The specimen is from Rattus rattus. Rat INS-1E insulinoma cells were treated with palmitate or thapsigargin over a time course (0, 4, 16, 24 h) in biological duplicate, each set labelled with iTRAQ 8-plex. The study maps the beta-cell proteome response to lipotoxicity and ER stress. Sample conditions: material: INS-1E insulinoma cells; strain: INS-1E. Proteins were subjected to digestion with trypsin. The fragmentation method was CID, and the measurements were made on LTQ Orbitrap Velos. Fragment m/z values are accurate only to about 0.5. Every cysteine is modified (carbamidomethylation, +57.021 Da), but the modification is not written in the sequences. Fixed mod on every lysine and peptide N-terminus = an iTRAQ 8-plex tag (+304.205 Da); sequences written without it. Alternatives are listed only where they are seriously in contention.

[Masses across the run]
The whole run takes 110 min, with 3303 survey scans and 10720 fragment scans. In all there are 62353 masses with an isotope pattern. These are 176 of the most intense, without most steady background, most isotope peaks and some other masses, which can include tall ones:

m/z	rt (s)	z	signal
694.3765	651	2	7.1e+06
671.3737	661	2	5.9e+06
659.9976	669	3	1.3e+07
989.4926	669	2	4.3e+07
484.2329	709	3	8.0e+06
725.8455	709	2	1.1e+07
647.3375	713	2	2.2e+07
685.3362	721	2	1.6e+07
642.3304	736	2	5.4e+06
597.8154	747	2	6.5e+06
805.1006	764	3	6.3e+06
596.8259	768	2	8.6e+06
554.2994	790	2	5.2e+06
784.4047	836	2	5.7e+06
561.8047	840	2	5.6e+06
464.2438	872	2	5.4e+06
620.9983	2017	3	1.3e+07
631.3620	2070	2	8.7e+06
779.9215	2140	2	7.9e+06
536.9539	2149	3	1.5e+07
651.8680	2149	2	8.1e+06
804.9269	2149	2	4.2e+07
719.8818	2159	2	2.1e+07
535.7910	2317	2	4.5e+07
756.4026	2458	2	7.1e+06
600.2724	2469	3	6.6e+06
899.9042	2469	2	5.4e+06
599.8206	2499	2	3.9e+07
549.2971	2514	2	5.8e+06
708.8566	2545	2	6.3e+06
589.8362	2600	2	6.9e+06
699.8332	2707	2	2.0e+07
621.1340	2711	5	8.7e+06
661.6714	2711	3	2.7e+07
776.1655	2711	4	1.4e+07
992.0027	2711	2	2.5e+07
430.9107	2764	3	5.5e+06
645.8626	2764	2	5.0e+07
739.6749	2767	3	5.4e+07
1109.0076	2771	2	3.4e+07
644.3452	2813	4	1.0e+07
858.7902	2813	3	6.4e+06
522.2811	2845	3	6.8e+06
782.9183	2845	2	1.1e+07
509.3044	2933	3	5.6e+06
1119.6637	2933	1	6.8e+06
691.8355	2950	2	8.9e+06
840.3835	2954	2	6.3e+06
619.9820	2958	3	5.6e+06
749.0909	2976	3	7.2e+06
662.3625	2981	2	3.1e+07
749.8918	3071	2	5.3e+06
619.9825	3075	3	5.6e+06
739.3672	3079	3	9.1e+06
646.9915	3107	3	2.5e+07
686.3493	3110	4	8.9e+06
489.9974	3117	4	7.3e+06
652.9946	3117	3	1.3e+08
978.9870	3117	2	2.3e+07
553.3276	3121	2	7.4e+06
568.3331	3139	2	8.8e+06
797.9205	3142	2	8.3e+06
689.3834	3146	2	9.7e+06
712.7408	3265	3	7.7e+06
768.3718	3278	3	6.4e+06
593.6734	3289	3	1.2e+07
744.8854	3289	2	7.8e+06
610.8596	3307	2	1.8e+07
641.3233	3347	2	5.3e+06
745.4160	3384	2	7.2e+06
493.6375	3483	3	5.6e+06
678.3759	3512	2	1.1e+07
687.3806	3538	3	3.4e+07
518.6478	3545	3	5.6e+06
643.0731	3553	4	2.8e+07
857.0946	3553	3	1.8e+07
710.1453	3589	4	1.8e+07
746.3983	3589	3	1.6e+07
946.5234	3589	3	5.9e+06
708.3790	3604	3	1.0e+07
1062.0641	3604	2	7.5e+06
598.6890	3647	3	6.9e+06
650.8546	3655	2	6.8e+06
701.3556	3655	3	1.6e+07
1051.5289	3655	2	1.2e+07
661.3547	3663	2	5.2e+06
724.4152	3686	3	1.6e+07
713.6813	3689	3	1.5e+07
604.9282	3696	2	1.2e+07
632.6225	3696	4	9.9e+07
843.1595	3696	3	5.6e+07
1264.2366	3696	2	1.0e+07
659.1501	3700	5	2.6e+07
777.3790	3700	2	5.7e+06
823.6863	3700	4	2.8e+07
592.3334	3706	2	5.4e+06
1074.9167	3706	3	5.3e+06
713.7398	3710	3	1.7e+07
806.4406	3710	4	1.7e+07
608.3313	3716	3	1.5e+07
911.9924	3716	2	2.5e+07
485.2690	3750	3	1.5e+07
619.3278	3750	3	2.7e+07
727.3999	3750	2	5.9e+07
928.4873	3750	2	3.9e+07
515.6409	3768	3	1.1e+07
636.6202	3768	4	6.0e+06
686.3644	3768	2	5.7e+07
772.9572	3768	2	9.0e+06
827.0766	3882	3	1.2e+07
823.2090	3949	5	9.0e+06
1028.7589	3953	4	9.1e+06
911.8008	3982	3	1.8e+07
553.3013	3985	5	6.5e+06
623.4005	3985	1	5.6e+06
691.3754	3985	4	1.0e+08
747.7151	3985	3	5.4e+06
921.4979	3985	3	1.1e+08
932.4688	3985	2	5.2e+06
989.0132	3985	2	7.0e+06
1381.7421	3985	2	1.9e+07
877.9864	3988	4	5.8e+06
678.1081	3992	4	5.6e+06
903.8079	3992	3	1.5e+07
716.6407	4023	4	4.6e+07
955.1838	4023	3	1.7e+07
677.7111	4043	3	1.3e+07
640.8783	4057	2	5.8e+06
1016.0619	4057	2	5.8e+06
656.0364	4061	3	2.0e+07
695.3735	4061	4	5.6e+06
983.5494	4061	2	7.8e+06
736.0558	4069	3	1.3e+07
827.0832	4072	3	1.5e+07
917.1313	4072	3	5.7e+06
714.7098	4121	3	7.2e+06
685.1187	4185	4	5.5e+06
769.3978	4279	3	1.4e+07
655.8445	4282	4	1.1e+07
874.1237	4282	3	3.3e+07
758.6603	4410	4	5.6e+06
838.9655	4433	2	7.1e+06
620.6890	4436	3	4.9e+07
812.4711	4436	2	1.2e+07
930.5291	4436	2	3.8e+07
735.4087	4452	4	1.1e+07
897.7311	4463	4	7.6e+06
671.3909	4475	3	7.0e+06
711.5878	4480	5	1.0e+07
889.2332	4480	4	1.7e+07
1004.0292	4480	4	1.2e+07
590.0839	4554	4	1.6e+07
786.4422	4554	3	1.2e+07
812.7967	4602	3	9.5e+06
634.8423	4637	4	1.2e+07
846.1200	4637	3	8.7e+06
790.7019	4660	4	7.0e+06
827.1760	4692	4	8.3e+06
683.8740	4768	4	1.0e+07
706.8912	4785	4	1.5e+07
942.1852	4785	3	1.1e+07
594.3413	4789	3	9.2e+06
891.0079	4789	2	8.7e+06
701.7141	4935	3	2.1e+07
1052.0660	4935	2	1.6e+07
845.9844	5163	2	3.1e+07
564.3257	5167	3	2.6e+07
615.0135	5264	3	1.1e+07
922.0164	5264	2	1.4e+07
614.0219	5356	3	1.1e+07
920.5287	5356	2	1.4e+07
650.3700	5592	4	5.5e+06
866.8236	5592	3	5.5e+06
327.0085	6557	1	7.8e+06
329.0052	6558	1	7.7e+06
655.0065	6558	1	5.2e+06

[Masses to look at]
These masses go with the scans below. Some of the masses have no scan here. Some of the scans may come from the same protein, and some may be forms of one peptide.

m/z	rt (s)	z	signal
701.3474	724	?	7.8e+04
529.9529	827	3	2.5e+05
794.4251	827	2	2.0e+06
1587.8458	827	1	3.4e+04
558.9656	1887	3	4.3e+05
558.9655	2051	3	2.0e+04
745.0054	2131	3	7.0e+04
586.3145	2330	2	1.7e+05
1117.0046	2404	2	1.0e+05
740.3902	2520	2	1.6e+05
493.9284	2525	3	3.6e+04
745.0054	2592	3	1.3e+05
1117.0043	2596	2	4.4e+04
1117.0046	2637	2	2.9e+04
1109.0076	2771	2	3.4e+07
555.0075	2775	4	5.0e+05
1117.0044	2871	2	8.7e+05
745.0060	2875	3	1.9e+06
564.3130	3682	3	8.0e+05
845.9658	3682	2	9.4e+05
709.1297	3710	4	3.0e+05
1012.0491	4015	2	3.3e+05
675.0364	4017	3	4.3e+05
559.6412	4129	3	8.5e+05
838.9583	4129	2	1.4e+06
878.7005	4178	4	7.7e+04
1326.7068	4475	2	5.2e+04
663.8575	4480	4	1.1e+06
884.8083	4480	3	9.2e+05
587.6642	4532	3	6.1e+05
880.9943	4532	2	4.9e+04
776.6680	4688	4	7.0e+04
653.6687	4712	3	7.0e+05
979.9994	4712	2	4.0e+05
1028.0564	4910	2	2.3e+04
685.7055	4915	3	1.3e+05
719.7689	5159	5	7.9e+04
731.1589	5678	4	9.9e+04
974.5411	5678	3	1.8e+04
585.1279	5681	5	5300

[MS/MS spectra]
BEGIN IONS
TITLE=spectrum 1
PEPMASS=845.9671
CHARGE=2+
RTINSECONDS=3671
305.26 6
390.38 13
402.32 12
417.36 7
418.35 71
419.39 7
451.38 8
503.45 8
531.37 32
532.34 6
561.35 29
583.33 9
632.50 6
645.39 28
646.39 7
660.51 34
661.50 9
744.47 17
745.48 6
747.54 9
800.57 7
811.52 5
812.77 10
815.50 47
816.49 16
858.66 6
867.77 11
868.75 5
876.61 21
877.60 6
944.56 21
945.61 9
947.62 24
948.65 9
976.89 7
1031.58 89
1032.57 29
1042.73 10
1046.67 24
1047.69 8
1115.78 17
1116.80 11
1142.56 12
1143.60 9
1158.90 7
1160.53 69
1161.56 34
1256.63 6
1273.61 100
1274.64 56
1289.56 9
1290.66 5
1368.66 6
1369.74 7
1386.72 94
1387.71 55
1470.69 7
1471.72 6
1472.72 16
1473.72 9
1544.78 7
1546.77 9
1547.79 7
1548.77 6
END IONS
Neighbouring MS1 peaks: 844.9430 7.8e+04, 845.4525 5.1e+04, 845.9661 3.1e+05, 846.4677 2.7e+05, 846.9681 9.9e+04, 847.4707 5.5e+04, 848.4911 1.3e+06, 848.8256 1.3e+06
First choice: LLESEAVNENLR (0.99)
Explained peaks: 390.38 a1, 402.32 y3, 418.35 b1, 419.39 b1 isotope, 503.45 a2, 531.37 y4, 532.34 y4 isotope, 632.50 a3, 645.39 y5, 646.39 y5 isotope, 660.51 b3, 661.50 b3 isotope, 744.47 y6, 745.48 y6 isotope, 747.54 b4, 815.50 y7, 816.49 y7 isotope, 858.66 b5-H2O, 876.61 b5, 877.60 b5 isotope, 944.56 y8, 945.61 y8 isotope, 947.62 b6, 948.65 b6 isotope, 1031.58 y9, 1032.57 y9 isotope, 1046.67 b7, 1047.69 b7 isotope, 1142.56 y10-H2O, 1160.53 y10, 1161.56 y10 isotope, 1256.63 y11-NH3, 1273.61 y11, 1274.64 y11 isotope

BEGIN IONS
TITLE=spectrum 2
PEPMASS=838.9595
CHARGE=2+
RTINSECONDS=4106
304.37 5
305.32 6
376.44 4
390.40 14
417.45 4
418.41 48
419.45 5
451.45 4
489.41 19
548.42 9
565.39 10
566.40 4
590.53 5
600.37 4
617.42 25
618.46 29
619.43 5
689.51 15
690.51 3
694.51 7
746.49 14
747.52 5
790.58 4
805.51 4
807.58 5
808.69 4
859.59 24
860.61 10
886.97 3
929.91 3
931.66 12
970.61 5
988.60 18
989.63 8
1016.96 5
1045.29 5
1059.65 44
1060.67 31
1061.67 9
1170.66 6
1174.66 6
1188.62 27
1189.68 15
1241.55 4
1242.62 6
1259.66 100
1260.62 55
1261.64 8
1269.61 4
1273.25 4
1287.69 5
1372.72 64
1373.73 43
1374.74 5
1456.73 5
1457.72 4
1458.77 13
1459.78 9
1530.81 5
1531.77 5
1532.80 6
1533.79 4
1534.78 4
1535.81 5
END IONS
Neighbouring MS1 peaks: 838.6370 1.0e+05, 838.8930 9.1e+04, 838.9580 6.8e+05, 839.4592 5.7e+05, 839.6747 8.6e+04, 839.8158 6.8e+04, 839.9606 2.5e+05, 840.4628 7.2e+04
First choice: IAEAEIENLSGAR (0.99)
Explained peaks: 390.40 a1, 418.41 b1, 419.45 b1 isotope, 489.41 b2, 590.53 a3, 617.42 y6, 618.46 b3, 619.43 b3 isotope, 689.51 b4, 690.51 b4 isotope, 746.49 y7, 747.52 y7 isotope, 790.58 a5, 859.59 y8, 860.61 y8 isotope, 931.66 b6, 970.61 y9-H2O, 988.60 y9, 989.63 y9 isotope, 1059.65 y10, 1170.66 y11-H2O, 1174.66 b8, 1188.62 y11, 1189.68 y11 isotope, 1242.62 y12-NH3, 1259.66 y12, 1260.62 y12 isotope, 1287.69 b9

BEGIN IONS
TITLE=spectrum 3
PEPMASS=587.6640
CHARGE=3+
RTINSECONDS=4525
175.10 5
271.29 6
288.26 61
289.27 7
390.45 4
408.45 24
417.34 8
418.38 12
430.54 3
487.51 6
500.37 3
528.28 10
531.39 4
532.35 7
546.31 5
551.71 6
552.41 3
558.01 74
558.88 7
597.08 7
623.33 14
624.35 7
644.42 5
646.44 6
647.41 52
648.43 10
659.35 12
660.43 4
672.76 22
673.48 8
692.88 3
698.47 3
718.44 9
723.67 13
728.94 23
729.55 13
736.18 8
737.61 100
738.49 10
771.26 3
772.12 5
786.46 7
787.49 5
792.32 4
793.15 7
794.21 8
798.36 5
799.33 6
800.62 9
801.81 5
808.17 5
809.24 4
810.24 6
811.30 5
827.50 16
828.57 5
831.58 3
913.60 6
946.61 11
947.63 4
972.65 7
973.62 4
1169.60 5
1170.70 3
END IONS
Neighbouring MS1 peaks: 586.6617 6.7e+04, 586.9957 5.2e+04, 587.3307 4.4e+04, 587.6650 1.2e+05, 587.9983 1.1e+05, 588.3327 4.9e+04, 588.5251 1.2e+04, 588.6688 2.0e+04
First choice: LNDALDRLEELR (0.99)
Explained peaks: 175.10 y1, 288.26 y2, 390.45 a1, 408.45 y6++, 417.34 y3, 418.38 b1, 528.28 y4-H2O, 532.35 b2, 546.31 y4, 558.01 y9++, 647.41 b3, 648.43 b3 isotope, 659.35 y5, 660.43 y5 isotope, 672.76 y11++ or b9++, 718.44 b4, 737.61 b10++, 794.21 b11++, 831.58 b5, 946.61 b6, 947.63 b6 isotope

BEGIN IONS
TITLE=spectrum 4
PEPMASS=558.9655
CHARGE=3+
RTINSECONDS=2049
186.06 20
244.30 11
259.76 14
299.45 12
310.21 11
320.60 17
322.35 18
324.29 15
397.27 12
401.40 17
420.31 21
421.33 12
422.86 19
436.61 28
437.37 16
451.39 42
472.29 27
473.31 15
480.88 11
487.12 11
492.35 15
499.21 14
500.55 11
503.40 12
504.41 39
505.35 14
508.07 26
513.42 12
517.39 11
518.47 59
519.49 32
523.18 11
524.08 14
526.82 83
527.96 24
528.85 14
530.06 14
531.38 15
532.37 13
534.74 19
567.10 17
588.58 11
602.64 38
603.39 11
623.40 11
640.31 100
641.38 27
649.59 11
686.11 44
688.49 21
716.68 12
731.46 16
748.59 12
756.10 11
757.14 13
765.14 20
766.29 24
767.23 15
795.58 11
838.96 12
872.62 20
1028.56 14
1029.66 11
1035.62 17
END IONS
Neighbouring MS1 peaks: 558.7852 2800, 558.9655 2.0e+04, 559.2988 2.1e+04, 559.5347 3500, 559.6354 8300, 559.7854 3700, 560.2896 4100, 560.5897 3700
First choice: GREPGAYPALDS[-18.0106]R (0.80); alternatively GREPGAYPALD[-18.0106]SR (0.10)
These differ only in where the modification sits.
Explained peaks (best match): 244.30 y2, 259.76 b2++, 324.29 b3++, 401.40 b5++, 472.29 y4, 518.47 b2 or b7++, 567.10 b8++, 602.64 b9++, 640.31 y6, 641.38 y6 isotope, 716.68 b11++, 872.62 b6, 1028.56 y10, 1029.66 y10 isotope, 1035.62 b7

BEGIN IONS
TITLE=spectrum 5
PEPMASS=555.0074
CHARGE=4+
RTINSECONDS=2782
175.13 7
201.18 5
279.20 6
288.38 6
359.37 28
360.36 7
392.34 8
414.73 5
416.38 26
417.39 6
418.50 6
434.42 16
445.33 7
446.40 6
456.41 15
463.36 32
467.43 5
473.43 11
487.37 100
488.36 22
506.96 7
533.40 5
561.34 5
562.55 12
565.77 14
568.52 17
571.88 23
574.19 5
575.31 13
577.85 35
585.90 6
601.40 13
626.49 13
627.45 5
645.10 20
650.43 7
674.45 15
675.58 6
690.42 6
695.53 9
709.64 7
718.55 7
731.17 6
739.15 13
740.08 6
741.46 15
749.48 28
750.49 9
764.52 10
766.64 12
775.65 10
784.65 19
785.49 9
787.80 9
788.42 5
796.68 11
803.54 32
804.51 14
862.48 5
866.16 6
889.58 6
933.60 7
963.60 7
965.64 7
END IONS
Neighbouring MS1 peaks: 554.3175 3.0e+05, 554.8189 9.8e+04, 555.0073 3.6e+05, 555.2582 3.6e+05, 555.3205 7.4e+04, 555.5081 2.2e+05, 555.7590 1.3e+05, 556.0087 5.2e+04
First choice: SAYDSTM[+15.9949]ETM[+15.9949]NYAQIR (0.99)
Explained peaks: 175.13 y1, 288.38 y2, 392.34 b1, 416.38 y3, 417.39 y3 isotope, 445.33 b2-H2O, 456.41 y7++, 463.36 b2, 487.37 y4, 488.36 y4 isotope, 506.96 y8++, 562.55 y9-H2O++, 626.49 b3, 627.45 b3 isotope, 645.10 y10++ or b9-H2O++, 650.43 y5, 695.53 y11++, 739.15 y12++, 741.46 b4, 764.52 y6, 784.65 b11++, 796.68 y13++, 965.64 b14++

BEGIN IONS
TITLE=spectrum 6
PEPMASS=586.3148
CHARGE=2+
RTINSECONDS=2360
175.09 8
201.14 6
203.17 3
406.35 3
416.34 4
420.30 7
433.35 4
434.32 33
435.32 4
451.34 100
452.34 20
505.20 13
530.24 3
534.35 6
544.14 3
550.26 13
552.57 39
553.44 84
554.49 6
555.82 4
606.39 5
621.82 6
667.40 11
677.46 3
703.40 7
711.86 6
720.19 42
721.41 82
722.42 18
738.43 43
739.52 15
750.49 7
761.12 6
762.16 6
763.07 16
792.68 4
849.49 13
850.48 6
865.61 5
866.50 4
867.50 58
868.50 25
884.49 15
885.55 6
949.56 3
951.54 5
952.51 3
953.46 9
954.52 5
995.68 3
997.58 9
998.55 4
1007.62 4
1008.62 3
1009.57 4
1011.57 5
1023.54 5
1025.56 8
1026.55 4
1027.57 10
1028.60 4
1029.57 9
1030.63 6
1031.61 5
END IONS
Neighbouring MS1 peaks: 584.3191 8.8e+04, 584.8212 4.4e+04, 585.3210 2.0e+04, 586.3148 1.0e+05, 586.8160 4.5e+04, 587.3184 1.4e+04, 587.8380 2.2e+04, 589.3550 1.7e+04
First choice: EATDYLR (0.99)
Explained peaks: 175.09 y1, 406.35 a1, 433.35 y3-H2O, 434.32 b1, 435.32 b1 isotope, 451.34 y3, 452.34 y3 isotope, 505.20 b2, 606.39 b3, 667.40 y5, 703.40 b4-H2O, 721.41 b4, 722.42 b4 isotope, 738.43 y6, 739.52 y6 isotope, 884.49 b5, 885.55 b5 isotope, 997.58 b6, 998.55 b6 isotope

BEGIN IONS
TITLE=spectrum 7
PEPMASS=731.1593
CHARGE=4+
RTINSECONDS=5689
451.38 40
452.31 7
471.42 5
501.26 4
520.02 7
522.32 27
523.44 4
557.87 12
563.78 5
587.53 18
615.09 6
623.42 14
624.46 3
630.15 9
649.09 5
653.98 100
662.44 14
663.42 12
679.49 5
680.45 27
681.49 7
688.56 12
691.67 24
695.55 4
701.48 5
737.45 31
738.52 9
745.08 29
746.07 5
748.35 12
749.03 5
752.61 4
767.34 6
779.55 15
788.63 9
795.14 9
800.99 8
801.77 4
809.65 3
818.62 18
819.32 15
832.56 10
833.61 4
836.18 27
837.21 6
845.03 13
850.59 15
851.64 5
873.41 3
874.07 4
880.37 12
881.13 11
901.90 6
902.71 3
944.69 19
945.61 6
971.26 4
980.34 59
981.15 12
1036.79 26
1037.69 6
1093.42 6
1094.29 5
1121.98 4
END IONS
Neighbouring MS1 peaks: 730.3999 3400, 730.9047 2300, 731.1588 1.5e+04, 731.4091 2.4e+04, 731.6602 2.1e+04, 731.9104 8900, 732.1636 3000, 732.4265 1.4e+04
First choice: DGADIHSDLFISIAQAILGGTAK (0.99)
Explained peaks: 451.38 y1, 452.31 y1 isotope, 522.32 y2, 523.44 y2 isotope, 623.42 y3, 624.46 y3 isotope, 662.44 y4-H2O, 680.45 y4, 681.49 y4 isotope, 688.56 b10++, 737.45 y5, 738.52 y5 isotope, 745.08 b11++, 779.55 b12-H2O++, 788.63 b12++, 832.56 y6-H2O, 836.18 b13-H2O++, 845.03 b13++, 850.59 y6, 851.64 y6 isotope, 880.37 b14++, 944.69 b15++, 980.34 b16++, 1036.79 b17++

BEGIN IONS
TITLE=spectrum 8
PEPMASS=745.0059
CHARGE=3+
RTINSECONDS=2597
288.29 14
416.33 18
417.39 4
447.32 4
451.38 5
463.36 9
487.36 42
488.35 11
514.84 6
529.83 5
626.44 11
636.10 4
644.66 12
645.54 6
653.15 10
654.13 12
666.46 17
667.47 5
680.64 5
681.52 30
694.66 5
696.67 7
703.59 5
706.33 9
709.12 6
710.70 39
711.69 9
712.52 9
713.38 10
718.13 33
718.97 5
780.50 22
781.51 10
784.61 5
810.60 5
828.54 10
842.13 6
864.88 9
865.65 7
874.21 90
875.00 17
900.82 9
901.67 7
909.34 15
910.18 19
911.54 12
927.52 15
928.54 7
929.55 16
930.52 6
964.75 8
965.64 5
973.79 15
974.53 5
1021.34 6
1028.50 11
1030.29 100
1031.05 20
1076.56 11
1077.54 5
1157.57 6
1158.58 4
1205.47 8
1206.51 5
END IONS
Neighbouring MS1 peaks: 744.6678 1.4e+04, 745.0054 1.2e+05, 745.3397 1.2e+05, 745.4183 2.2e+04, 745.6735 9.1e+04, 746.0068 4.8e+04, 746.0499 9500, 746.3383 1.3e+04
Against scan 5, the neutral mass is about 16.00 Da heavier. Shared peaks include that scan's b2, b3, y2, y3 and y4. Moved by the same mass, divided by the ion's charge: scan 5's b14++ to 973.79, y8++ to 514.84, y11++ to 703.59.
First choice: SAYDSTM[+15.9949]ETM[+31.9898]NYAQIR (0.85)
Explained peaks: 288.29 y2, 416.33 y3, 417.39 y3 isotope, 463.36 b2, 487.36 y4, 488.35 y4 isotope, 514.84 y8++, 626.44 b3, 653.15 y10++, 654.13 b9++, 703.59 y11++, 828.54 b5, 864.88 b12-H2O++, 874.21 b12++, 909.34 b13++, 911.54 b6-H2O, 927.52 y7, 928.54 y7 isotope, 929.55 b6, 930.52 b6 isotope, 973.79 b14++, 1028.50 y8, 1030.29 b15++, 1076.56 b7, 1077.54 b7 isotope, 1157.57 y9, 1158.58 y9 isotope, 1205.47 b8, 1206.51 b8 isotope

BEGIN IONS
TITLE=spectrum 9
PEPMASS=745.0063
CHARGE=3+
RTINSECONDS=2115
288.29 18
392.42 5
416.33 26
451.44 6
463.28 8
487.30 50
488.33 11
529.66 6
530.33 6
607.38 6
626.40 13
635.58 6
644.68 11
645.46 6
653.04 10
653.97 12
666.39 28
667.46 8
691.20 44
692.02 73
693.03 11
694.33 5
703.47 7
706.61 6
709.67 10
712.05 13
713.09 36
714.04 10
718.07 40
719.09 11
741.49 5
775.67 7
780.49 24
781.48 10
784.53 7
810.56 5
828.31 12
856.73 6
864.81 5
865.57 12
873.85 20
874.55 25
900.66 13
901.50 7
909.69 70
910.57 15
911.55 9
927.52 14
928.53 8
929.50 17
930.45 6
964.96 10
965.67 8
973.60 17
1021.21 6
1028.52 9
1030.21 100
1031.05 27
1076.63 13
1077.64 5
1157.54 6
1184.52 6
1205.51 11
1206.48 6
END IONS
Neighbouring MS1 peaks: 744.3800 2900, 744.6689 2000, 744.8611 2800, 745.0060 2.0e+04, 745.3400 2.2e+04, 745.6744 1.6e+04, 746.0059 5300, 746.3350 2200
The same precursor as scan 8, but 8 min earlier. Recurring here: that scan's y2, y3, y4, y7, y8, y9, y10++ and y11++.
First choice: SAYDSTM[+15.9949]ETM[+31.9898]NYAQIR (0.85)
Explained peaks: 288.29 y2, 392.42 b1, 416.33 y3, 463.28 b2, 487.30 y4, 488.33 y4 isotope, 626.40 b3, 653.04 y10++, 653.97 b9++, 694.33 y11-H2O++, 703.47 y11++, 741.49 b4, 828.31 b5, 873.85 b12++, 900.66 b13-H2O++, 909.69 b13++, 927.52 y7, 928.53 y7 isotope, 929.50 b6, 930.45 b6 isotope, 973.60 b14++, 1021.21 b15-H2O++, 1028.52 y8, 1030.21 b15++, 1076.63 b7, 1077.64 b7 isotope, 1157.54 y9, 1205.51 b8, 1206.48 b8 isotope

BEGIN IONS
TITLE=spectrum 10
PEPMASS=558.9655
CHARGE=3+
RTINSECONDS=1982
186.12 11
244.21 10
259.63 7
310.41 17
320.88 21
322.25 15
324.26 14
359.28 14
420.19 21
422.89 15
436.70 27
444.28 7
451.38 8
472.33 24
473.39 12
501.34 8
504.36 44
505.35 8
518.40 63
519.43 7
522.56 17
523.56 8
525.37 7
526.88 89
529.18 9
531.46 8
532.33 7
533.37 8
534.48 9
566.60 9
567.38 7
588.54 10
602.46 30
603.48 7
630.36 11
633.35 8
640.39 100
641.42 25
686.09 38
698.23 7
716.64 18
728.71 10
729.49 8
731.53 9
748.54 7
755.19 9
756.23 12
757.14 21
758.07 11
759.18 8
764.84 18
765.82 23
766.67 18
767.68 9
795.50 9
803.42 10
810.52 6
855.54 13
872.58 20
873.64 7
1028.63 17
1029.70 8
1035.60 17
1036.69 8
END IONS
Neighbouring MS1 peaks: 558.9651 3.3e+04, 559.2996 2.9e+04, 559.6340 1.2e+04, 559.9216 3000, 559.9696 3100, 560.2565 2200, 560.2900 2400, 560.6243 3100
First choice: GREPGAYPALDS[-18.0106]R (0.85)
Explained peaks: 244.21 y2, 320.88 y6++, 324.26 b3++, 359.28 y3, 436.70 b6++, 472.33 y4, 501.34 b2-NH3, 518.40 b2 or b7++, 525.37 y5-H2O, 602.46 b9++, 640.39 y6, 641.42 y6 isotope, 716.64 b11++, 803.42 y7, 872.58 b6, 873.64 b6 isotope, 1028.63 y10, 1029.70 y10 isotope, 1035.60 b7, 1036.69 b7 isotope

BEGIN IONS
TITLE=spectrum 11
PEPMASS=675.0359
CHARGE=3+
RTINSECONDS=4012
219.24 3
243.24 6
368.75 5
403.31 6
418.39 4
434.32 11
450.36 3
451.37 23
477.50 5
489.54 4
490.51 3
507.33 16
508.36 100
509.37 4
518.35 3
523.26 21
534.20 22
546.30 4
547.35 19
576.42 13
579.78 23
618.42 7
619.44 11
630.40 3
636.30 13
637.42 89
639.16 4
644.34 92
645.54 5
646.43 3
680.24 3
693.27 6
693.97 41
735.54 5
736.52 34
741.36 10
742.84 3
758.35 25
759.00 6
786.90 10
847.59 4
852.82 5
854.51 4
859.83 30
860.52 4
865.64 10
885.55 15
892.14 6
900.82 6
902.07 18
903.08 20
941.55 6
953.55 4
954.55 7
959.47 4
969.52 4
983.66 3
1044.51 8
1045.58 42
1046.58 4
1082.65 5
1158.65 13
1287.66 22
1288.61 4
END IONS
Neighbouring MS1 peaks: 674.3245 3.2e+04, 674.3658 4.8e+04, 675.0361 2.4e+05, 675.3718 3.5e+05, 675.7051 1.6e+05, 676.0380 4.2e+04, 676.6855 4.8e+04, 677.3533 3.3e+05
First choice: EIAD[-18.0106]GLCLEVEGK (0.85)
Explained peaks: 368.75 y4++, 451.37 y1, 508.36 y2, 509.37 y2 isotope, 523.26 b7++, 547.35 b2, 579.78 b8++, 618.42 b3, 619.44 y3-H2O, 637.42 y3, 644.34 b9++, 693.97 b10++, 736.52 y4, 758.35 b11++, 786.90 b12++, 847.59 y5-H2O, 865.64 y5, 885.55 b6, 1045.58 b7, 1046.58 b7 isotope, 1158.65 b8, 1287.66 b9, 1288.61 b9 isotope

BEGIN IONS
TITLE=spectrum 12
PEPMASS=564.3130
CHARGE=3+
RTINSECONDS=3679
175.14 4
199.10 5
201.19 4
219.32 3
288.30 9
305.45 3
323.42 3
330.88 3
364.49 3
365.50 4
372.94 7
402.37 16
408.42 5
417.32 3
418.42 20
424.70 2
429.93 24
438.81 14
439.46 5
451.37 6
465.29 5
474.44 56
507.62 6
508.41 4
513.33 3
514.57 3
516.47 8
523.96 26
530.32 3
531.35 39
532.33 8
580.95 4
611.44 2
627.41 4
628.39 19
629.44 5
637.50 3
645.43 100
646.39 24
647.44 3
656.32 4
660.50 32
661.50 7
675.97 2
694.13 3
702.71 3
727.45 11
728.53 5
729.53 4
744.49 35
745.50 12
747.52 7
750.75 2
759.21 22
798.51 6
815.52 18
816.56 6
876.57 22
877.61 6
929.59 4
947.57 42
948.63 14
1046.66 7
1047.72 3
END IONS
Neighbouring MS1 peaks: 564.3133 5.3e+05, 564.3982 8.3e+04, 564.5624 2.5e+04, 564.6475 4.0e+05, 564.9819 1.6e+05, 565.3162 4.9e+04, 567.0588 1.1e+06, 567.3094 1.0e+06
The same neutral mass as scan 1, at another charge and at about the same time. The peaks in common include that scan's b5, b6, b7, y3, y4, y5, y6 and y7.
First choice: LLESEAVNENLR (0.99)
Explained peaks: 175.14 y1, 288.30 y2, 372.94 y6++, 402.37 y3, 408.42 y7++, 418.42 b1, 438.81 b5++, 474.44 b6++, 516.47 y9++, 523.96 b7++, 531.35 y4, 532.33 y4 isotope, 627.41 y5-H2O, 628.39 y5-NH3 or y11-H2O++, 637.50 y11++, 645.43 y5, 646.39 y5 isotope, 660.50 b3, 661.50 b3 isotope, 727.45 y6-NH3, 728.53 y6-NH3 isotope, 744.49 y6, 745.50 y6 isotope, 747.52 b4, 759.21 b11++, 798.51 y7-NH3, 815.52 y7, 816.56 y7 isotope, 876.57 b5, 877.61 b5 isotope, 929.59 b6-H2O, 947.57 b6, 948.63 b6 isotope, 1046.66 b7, 1047.72 b7 isotope

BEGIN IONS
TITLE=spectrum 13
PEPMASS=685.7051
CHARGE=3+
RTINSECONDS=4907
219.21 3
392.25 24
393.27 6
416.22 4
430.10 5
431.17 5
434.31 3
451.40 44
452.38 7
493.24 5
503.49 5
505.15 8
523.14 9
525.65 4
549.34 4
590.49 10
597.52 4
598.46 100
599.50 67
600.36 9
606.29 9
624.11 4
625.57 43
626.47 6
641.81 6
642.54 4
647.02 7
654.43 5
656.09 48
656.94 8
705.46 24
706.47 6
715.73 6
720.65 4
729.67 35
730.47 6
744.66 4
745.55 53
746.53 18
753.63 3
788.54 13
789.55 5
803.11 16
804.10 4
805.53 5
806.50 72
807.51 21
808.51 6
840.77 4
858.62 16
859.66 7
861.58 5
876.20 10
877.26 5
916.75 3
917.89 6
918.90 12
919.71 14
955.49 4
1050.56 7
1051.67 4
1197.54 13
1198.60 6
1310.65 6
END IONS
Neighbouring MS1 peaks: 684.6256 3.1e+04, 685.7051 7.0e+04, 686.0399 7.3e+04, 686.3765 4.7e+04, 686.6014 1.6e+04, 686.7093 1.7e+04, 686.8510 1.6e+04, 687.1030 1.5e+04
First choice: EDGVTPFM[+15.9949]IFFK (0.99)
Explained peaks: 434.31 b1, 451.40 y1, 503.49 y5++, 549.34 b2, 590.49 b8-H2O++, 598.46 y2, 606.29 b3, 625.57 y7++, 647.02 b9-H2O++, 656.09 b9++, 705.46 b4, 706.47 b4 isotope, 729.67 b10++, 745.55 y3, 746.53 y3 isotope, 788.54 b5-H2O, 789.55 b5-H2O isotope, 803.11 b11++, 806.50 b5, 807.51 b5 isotope, 858.62 y4, 859.66 y4 isotope, 1050.56 b7, 1051.67 b7 isotope, 1197.54 b8, 1198.60 b8 isotope, 1310.65 b9

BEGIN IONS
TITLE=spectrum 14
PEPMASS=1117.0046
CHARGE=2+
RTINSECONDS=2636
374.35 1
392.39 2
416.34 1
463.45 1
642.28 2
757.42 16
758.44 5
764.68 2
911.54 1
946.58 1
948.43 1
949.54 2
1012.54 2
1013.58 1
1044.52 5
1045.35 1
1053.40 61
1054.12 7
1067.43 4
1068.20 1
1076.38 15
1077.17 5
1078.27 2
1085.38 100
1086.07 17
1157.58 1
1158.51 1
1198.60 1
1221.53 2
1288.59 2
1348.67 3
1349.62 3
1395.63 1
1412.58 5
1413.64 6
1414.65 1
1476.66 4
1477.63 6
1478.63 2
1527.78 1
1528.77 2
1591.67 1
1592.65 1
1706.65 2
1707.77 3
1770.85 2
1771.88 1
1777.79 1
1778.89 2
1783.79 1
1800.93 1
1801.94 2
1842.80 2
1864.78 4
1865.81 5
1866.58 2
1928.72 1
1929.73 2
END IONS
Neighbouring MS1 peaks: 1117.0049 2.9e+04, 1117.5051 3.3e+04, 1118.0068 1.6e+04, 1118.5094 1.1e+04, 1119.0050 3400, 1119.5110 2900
First choice: SAYDSTM[+31.9898]ETM[+15.9949]NYAQIR (0.40)
Explained peaks: 392.39 b1

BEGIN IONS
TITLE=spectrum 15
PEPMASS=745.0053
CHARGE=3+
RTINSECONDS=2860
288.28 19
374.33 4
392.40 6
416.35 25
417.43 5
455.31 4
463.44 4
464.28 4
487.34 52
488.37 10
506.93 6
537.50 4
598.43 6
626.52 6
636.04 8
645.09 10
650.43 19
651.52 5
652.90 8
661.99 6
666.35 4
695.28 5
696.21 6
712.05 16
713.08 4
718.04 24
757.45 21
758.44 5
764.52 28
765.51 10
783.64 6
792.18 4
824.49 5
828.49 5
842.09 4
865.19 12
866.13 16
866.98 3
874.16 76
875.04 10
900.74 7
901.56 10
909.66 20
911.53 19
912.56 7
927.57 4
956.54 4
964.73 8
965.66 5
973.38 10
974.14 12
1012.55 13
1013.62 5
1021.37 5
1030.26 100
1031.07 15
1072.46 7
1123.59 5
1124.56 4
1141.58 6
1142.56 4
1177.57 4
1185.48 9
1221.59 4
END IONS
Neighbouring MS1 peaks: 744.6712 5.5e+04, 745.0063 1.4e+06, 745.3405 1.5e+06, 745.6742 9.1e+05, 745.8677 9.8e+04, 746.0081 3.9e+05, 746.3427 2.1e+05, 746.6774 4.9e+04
The same precursor as scan 8, but 4 min later. A modification may sit on another residue here, which would move the fragments between the two sites. Shared peaks include scan 8's b5, b12++, b13++, b14++, b15++, y2, y3 and y4.
First choice: SAYDSTM[+31.9898]ETM[+15.9949]NYAQIR (0.90)
Explained peaks: 288.28 y2, 392.40 b1, 416.35 y3, 417.43 y3 isotope, 463.44 b2, 487.34 y4, 488.37 y4 isotope, 506.93 y8++, 598.43 a3, 626.52 b3, 650.43 y5, 651.52 y5 isotope, 661.99 b9++, 764.52 y6, 765.51 y6 isotope, 828.49 b5, 865.19 b12-H2O++, 874.16 b12++, 901.56 a6, 909.66 b13++, 911.53 y7, 912.56 y7 isotope, 973.38 b14++, 1012.55 y8, 1013.62 y8 isotope, 1030.26 b15++, 1123.59 y9-H2O, 1141.58 y9, 1142.56 y9 isotope, 1221.59 b8

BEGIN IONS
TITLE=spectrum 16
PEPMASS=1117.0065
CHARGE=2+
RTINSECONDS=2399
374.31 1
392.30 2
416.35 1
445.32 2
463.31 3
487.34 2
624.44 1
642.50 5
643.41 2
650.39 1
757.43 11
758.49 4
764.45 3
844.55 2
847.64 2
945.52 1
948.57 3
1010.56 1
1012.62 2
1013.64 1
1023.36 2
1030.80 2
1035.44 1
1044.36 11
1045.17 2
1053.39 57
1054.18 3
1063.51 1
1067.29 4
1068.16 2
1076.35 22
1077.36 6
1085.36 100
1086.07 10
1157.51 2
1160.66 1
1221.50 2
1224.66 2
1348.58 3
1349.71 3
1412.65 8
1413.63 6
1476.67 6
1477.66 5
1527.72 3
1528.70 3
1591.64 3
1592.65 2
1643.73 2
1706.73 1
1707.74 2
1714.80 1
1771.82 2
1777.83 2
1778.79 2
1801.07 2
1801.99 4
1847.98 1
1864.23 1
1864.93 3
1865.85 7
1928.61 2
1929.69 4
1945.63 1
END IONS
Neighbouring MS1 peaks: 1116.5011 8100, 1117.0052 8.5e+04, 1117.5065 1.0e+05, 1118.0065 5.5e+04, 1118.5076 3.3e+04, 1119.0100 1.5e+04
First choice: SAYDSTM[+31.9898]ETM[+15.9949]NYAQIR (0.40)
Explained peaks: 392.30 b1, 416.35 y3, 463.31 b2, 487.34 y4, 650.39 y5, 764.45 y6, 1012.62 y8, 1013.64 y8 isotope, 1221.50 b8, 1928.61 b14-NH3

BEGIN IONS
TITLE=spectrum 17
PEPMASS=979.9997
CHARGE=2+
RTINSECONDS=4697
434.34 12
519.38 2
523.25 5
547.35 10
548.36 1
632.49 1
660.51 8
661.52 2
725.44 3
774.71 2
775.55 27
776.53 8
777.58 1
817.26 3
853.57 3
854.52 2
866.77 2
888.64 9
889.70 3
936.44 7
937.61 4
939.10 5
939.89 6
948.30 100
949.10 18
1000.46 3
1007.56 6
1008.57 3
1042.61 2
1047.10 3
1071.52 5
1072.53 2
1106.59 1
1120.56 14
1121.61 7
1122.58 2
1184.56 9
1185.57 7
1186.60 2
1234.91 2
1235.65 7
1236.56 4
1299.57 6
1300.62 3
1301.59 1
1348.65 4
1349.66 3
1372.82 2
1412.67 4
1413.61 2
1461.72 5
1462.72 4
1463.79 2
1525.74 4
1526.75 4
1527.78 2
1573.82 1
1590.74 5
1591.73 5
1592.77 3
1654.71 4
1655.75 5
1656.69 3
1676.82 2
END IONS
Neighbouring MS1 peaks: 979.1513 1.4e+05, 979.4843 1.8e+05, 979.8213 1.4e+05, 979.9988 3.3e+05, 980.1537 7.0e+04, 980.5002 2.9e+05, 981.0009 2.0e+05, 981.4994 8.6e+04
First choice: ELLDLAM[+15.9949]QNAW[+31.9898]FR (0.85)
Explained peaks: 434.34 b1, 519.38 a2, 523.25 y3-NH3, 547.35 b2, 548.36 b2 isotope, 632.49 a3, 660.51 b3, 661.52 b3 isotope, 725.44 y5, 775.55 b4, 776.53 b4 isotope, 853.57 y6, 854.52 y6 isotope, 888.64 b5, 889.70 b5 isotope, 1000.46 y7, 1071.52 y8, 1072.53 y8 isotope, 1106.59 b7, 1184.56 y9, 1185.57 y9 isotope, 1299.57 y10, 1300.62 y10 isotope, 1348.65 b9, 1349.66 b9 isotope, 1412.67 y11, 1413.61 y11 isotope, 1525.74 y12, 1526.75 y12 isotope

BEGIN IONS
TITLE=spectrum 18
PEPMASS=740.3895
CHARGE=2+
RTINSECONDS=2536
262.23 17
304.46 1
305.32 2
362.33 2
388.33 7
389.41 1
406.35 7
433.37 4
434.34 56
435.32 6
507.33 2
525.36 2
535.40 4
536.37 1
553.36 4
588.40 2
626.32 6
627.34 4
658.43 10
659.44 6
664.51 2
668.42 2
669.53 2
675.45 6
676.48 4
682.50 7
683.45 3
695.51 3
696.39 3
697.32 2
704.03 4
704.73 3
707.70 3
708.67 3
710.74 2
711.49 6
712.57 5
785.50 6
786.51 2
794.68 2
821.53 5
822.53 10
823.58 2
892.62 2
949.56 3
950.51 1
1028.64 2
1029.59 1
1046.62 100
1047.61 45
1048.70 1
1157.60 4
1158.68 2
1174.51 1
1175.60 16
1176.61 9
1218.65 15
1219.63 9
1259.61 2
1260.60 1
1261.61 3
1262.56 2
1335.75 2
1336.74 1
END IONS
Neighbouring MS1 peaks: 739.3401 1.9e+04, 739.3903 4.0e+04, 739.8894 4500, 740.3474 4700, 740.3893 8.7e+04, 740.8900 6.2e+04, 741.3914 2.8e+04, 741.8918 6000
First choice: EPGAYPALDSR (0.99)
Explained peaks: 262.23 y2, 406.35 a1, 434.34 b1, 435.32 b1 isotope, 588.40 b3, 658.43 y6, 659.44 b4, 821.53 y7, 822.53 b5, 823.58 b5 isotope, 892.62 y8, 949.56 y9, 950.51 y9 isotope, 1028.64 y10-H2O, 1046.62 y10, 1047.61 y10 isotope, 1218.65 b9, 1219.63 b9 isotope

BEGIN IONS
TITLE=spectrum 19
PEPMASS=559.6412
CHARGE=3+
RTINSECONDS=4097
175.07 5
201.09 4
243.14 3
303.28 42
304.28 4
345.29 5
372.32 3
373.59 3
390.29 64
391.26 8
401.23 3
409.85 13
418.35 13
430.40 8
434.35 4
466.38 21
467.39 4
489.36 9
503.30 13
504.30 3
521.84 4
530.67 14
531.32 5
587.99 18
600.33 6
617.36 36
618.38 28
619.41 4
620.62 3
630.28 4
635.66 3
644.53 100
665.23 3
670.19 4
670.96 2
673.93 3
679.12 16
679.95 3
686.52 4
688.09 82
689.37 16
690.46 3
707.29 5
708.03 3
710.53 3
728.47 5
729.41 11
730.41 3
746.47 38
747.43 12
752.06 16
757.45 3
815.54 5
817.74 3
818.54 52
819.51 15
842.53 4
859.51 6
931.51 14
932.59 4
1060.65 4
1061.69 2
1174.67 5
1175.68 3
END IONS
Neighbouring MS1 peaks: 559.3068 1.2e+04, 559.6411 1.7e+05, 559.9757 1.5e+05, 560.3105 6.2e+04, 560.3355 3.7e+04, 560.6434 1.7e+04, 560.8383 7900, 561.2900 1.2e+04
The same neutral mass as scan 2, in a different charge state and at about the same time. Shared peaks include scan 2's b1, b2, b4, b6, b8, y6, y7 and y8.
First choice: IAEAEIENLSGAR (0.99)
Explained peaks: 175.07 y1, 303.28 y3, 372.32 y4-H2O, 390.29 y4, 391.26 y4 isotope, 409.85 b5++, 418.35 b1, 430.40 y8++, 466.38 b6++, 489.36 b2, 503.30 y5, 504.30 y5 isotope, 530.67 y10++ or b7++, 587.99 b8++, 617.36 y6, 630.28 y12++, 644.53 b9++, 679.12 b10-H2O++, 688.09 b10++, 689.37 b4, 690.46 b4 isotope, 729.41 y7-NH3, 730.41 y7-NH3 isotope, 746.47 y7, 747.43 y7 isotope, 752.06 b12++, 818.54 b5, 819.51 b5 isotope, 859.51 y8, 931.51 b6, 932.59 b6 isotope, 1060.65 b7, 1061.69 b7 isotope, 1174.67 b8, 1175.68 b8 isotope

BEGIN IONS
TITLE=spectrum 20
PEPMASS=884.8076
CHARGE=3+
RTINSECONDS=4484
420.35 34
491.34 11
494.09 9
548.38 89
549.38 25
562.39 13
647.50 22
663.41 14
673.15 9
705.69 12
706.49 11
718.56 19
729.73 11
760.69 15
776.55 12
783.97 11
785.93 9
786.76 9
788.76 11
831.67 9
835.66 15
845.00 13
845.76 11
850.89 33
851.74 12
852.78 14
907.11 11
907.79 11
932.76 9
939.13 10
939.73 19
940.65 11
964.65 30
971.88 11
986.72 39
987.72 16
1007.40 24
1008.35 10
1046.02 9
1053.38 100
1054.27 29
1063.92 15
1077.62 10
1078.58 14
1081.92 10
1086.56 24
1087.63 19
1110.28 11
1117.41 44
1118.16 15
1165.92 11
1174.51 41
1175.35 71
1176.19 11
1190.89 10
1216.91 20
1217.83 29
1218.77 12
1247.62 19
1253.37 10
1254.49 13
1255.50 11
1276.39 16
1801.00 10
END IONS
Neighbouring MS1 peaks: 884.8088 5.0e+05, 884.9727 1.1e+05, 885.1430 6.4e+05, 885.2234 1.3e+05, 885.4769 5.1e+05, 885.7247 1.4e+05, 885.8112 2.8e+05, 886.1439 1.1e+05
First choice: DAASGEEIGKFYLDLYPR (0.99)
Explained peaks: 420.35 b1, 491.34 b2, 548.38 y4, 549.38 y4 isotope, 562.39 b3, 663.41 y5, 776.55 y6, 783.97 b10++, 788.76 y10++, 835.66 b6, 845.00 y11++, 939.13 b12++, 939.73 y7, 940.65 y7 isotope, 964.65 b7, 986.72 b13-H2O++, 1046.02 y15++, 1053.38 b14++, 1077.62 b8, 1081.92 y16++, 1086.56 y8, 1087.63 y8 isotope, 1117.41 y17++

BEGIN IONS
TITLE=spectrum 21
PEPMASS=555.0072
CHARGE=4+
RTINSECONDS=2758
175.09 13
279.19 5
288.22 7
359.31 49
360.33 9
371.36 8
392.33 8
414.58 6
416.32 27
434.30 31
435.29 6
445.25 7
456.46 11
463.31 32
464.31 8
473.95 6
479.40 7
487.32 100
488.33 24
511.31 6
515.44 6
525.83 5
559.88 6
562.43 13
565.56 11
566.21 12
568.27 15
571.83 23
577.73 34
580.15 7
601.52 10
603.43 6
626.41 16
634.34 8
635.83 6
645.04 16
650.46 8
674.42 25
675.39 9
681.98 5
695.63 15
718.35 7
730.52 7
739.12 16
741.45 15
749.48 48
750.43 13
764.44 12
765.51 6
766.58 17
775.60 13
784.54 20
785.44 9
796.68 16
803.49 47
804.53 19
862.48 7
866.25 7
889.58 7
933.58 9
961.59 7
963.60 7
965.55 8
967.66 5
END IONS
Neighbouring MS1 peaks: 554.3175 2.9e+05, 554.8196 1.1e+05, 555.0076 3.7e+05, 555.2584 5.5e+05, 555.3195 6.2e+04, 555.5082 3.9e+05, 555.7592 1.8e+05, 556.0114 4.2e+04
Same precursor as scan 5 and at about the same time. The peaks in common include that scan's y3, y4, y5, y6, y7++, y11++, y12++ and y13++.
First choice: SAYDSTM[+15.9949]ETM[+15.9949]NYAQIR (0.99)
Explained peaks: 175.09 y1, 288.22 y2, 371.36 b4++, 392.33 b1, 416.32 y3, 445.25 b2-H2O, 456.46 y7++, 463.31 b2, 464.31 b2 isotope, 487.32 y4, 488.33 y4 isotope, 562.43 y9-H2O++, 603.43 b8++, 626.41 b3, 635.83 y10-H2O++, 645.04 y10++ or b9-H2O++, 650.46 y5, 695.63 y11++, 718.35 b10-H2O++, 739.12 y12++, 741.45 b4, 764.44 y6, 765.51 y6 isotope, 775.60 b11-H2O++, 784.54 b11++, 796.68 y13++, 965.55 b14++

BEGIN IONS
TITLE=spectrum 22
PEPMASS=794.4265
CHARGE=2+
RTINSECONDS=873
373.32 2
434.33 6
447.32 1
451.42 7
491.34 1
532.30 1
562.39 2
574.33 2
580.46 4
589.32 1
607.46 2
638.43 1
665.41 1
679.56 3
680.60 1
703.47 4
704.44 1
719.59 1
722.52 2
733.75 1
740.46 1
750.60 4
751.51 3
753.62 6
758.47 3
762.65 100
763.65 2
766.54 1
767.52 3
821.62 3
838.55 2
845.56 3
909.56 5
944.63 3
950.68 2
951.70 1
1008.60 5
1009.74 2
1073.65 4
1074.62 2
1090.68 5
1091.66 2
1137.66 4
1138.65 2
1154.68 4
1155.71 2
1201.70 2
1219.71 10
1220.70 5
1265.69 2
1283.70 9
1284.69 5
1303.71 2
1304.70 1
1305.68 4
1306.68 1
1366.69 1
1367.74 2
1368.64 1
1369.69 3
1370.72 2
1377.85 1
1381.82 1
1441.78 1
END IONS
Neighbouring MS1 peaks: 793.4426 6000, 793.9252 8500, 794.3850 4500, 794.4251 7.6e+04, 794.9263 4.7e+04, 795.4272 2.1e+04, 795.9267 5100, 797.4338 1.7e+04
First choice: EGM[+15.9949]EAAVEK (0.99)
Explained peaks: 434.33 b1, 451.42 y1, 562.39 y2-H2O, 580.46 y2, 679.56 y3, 680.60 y3 isotope, 750.60 y4, 767.52 b4, 821.62 y5, 838.55 b5, 909.56 b6, 1008.60 b7, 1009.74 b7 isotope, 1154.68 y8, 1155.71 y8 isotope

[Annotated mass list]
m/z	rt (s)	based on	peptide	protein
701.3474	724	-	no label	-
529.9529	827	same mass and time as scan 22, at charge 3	EGM[+15.9949]EAAVEK	Xrn2
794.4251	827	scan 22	EGM[+15.9949]EAAVEK	Xrn2
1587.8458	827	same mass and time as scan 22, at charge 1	EGM[+15.9949]EAAVEK	Xrn2
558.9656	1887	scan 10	GREPGAYPALDS[-18.0106]R	Chgb
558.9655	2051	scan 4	GREPGAYPALDS[-18.0106]R (site uncertain)	Chgb
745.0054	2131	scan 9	SAYDSTM[+15.9949]ETM[+31.9898]NYAQIR	Acly
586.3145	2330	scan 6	EATDYLR	Dst
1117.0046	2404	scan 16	SAYDSTM[+31.9898]ETM[+15.9949]NYAQIR (only a guess)	Acly, if the peptide is right
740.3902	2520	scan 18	EPGAYPALDSR	Chgb
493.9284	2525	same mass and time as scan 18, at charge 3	EPGAYPALDSR	Chgb
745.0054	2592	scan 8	SAYDSTM[+15.9949]ETM[+31.9898]NYAQIR	Acly
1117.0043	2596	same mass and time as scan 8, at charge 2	SAYDSTM[+15.9949]ETM[+31.9898]NYAQIR	Acly
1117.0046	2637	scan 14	SAYDSTM[+31.9898]ETM[+15.9949]NYAQIR (only a guess)	Acly, if the peptide is right
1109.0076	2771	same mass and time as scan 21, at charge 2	SAYDSTM[+15.9949]ETM[+15.9949]NYAQIR	Acly
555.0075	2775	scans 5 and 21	SAYDSTM[+15.9949]ETM[+15.9949]NYAQIR	Acly
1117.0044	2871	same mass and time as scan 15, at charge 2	SAYDSTM[+31.9898]ETM[+15.9949]NYAQIR	Acly
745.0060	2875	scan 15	SAYDSTM[+31.9898]ETM[+15.9949]NYAQIR	Acly
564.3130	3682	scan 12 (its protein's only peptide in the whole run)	LLESEAVNENLR	Kif21a (rests on one peptide)
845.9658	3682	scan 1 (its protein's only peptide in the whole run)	LLESEAVNENLR	Kif21a (rests on one peptide)
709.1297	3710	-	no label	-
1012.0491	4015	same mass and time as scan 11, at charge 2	EIAD[-18.0106]GLCLEVEGK	Tpt1
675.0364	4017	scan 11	EIAD[-18.0106]GLCLEVEGK	Tpt1
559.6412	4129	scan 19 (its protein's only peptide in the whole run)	IAEAEIENLSGAR	Otud6b (rests on one peptide)
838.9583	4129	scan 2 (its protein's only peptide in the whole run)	IAEAEIENLSGAR	Otud6b (rests on one peptide)
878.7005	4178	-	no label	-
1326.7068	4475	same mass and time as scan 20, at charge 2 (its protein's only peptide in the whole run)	DAASGEEIGKFYLDLYPR	Thop1 (rests on one peptide)
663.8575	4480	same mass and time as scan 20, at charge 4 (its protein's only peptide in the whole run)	DAASGEEIGKFYLDLYPR	Thop1 (rests on one peptide)
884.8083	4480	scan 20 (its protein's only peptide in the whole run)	DAASGEEIGKFYLDLYPR	Thop1 (rests on one peptide)
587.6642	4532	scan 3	LNDALDRLEELR	Dst
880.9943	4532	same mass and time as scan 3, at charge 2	LNDALDRLEELR	Dst
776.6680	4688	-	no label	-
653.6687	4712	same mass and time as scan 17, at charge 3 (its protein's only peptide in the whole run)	ELLDLAM[+15.9949]QNAW[+31.9898]FR	Ddx42 (rests on one peptide)
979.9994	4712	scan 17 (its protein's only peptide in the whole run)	ELLDLAM[+15.9949]QNAW[+31.9898]FR	Ddx42 (rests on one peptide)
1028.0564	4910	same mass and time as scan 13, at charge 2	EDGVTPFM[+15.9949]IFFK	Tpt1
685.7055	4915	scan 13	EDGVTPFM[+15.9949]IFFK	Tpt1
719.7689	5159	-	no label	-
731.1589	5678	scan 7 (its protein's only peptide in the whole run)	DGADIHSDLFISIAQAILGGTAK	Dnaja3 (rests on one peptide)
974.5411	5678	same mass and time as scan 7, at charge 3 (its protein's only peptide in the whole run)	DGADIHSDLFISIAQAILGGTAK	Dnaja3 (rests on one peptide)
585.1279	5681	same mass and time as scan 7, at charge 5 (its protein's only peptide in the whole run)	DGADIHSDLFISIAQAILGGTAK	Dnaja3 (rests on one peptide)

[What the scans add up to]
- Scans 3 and 6: 2 peptides of Dystonin (Dst, A0A8I5ZQD4, Rattus norvegicus). These scans cover residues 994-1000 and 7259-7270 of its 7701 residues.
- Scans 4, 10 and 18: 2 peptides of Secretogranin-1 (Chgb, O35314, Rattus norvegicus). These scans cover residues 418-430 of its 675 residues.
- Scans 11 and 13: 2 peptides of Translationally-controlled tumor protein (Tpt1, P63029, Rattus norvegicus). These scans cover residues 22-34 and 153-164 of its 172 residues.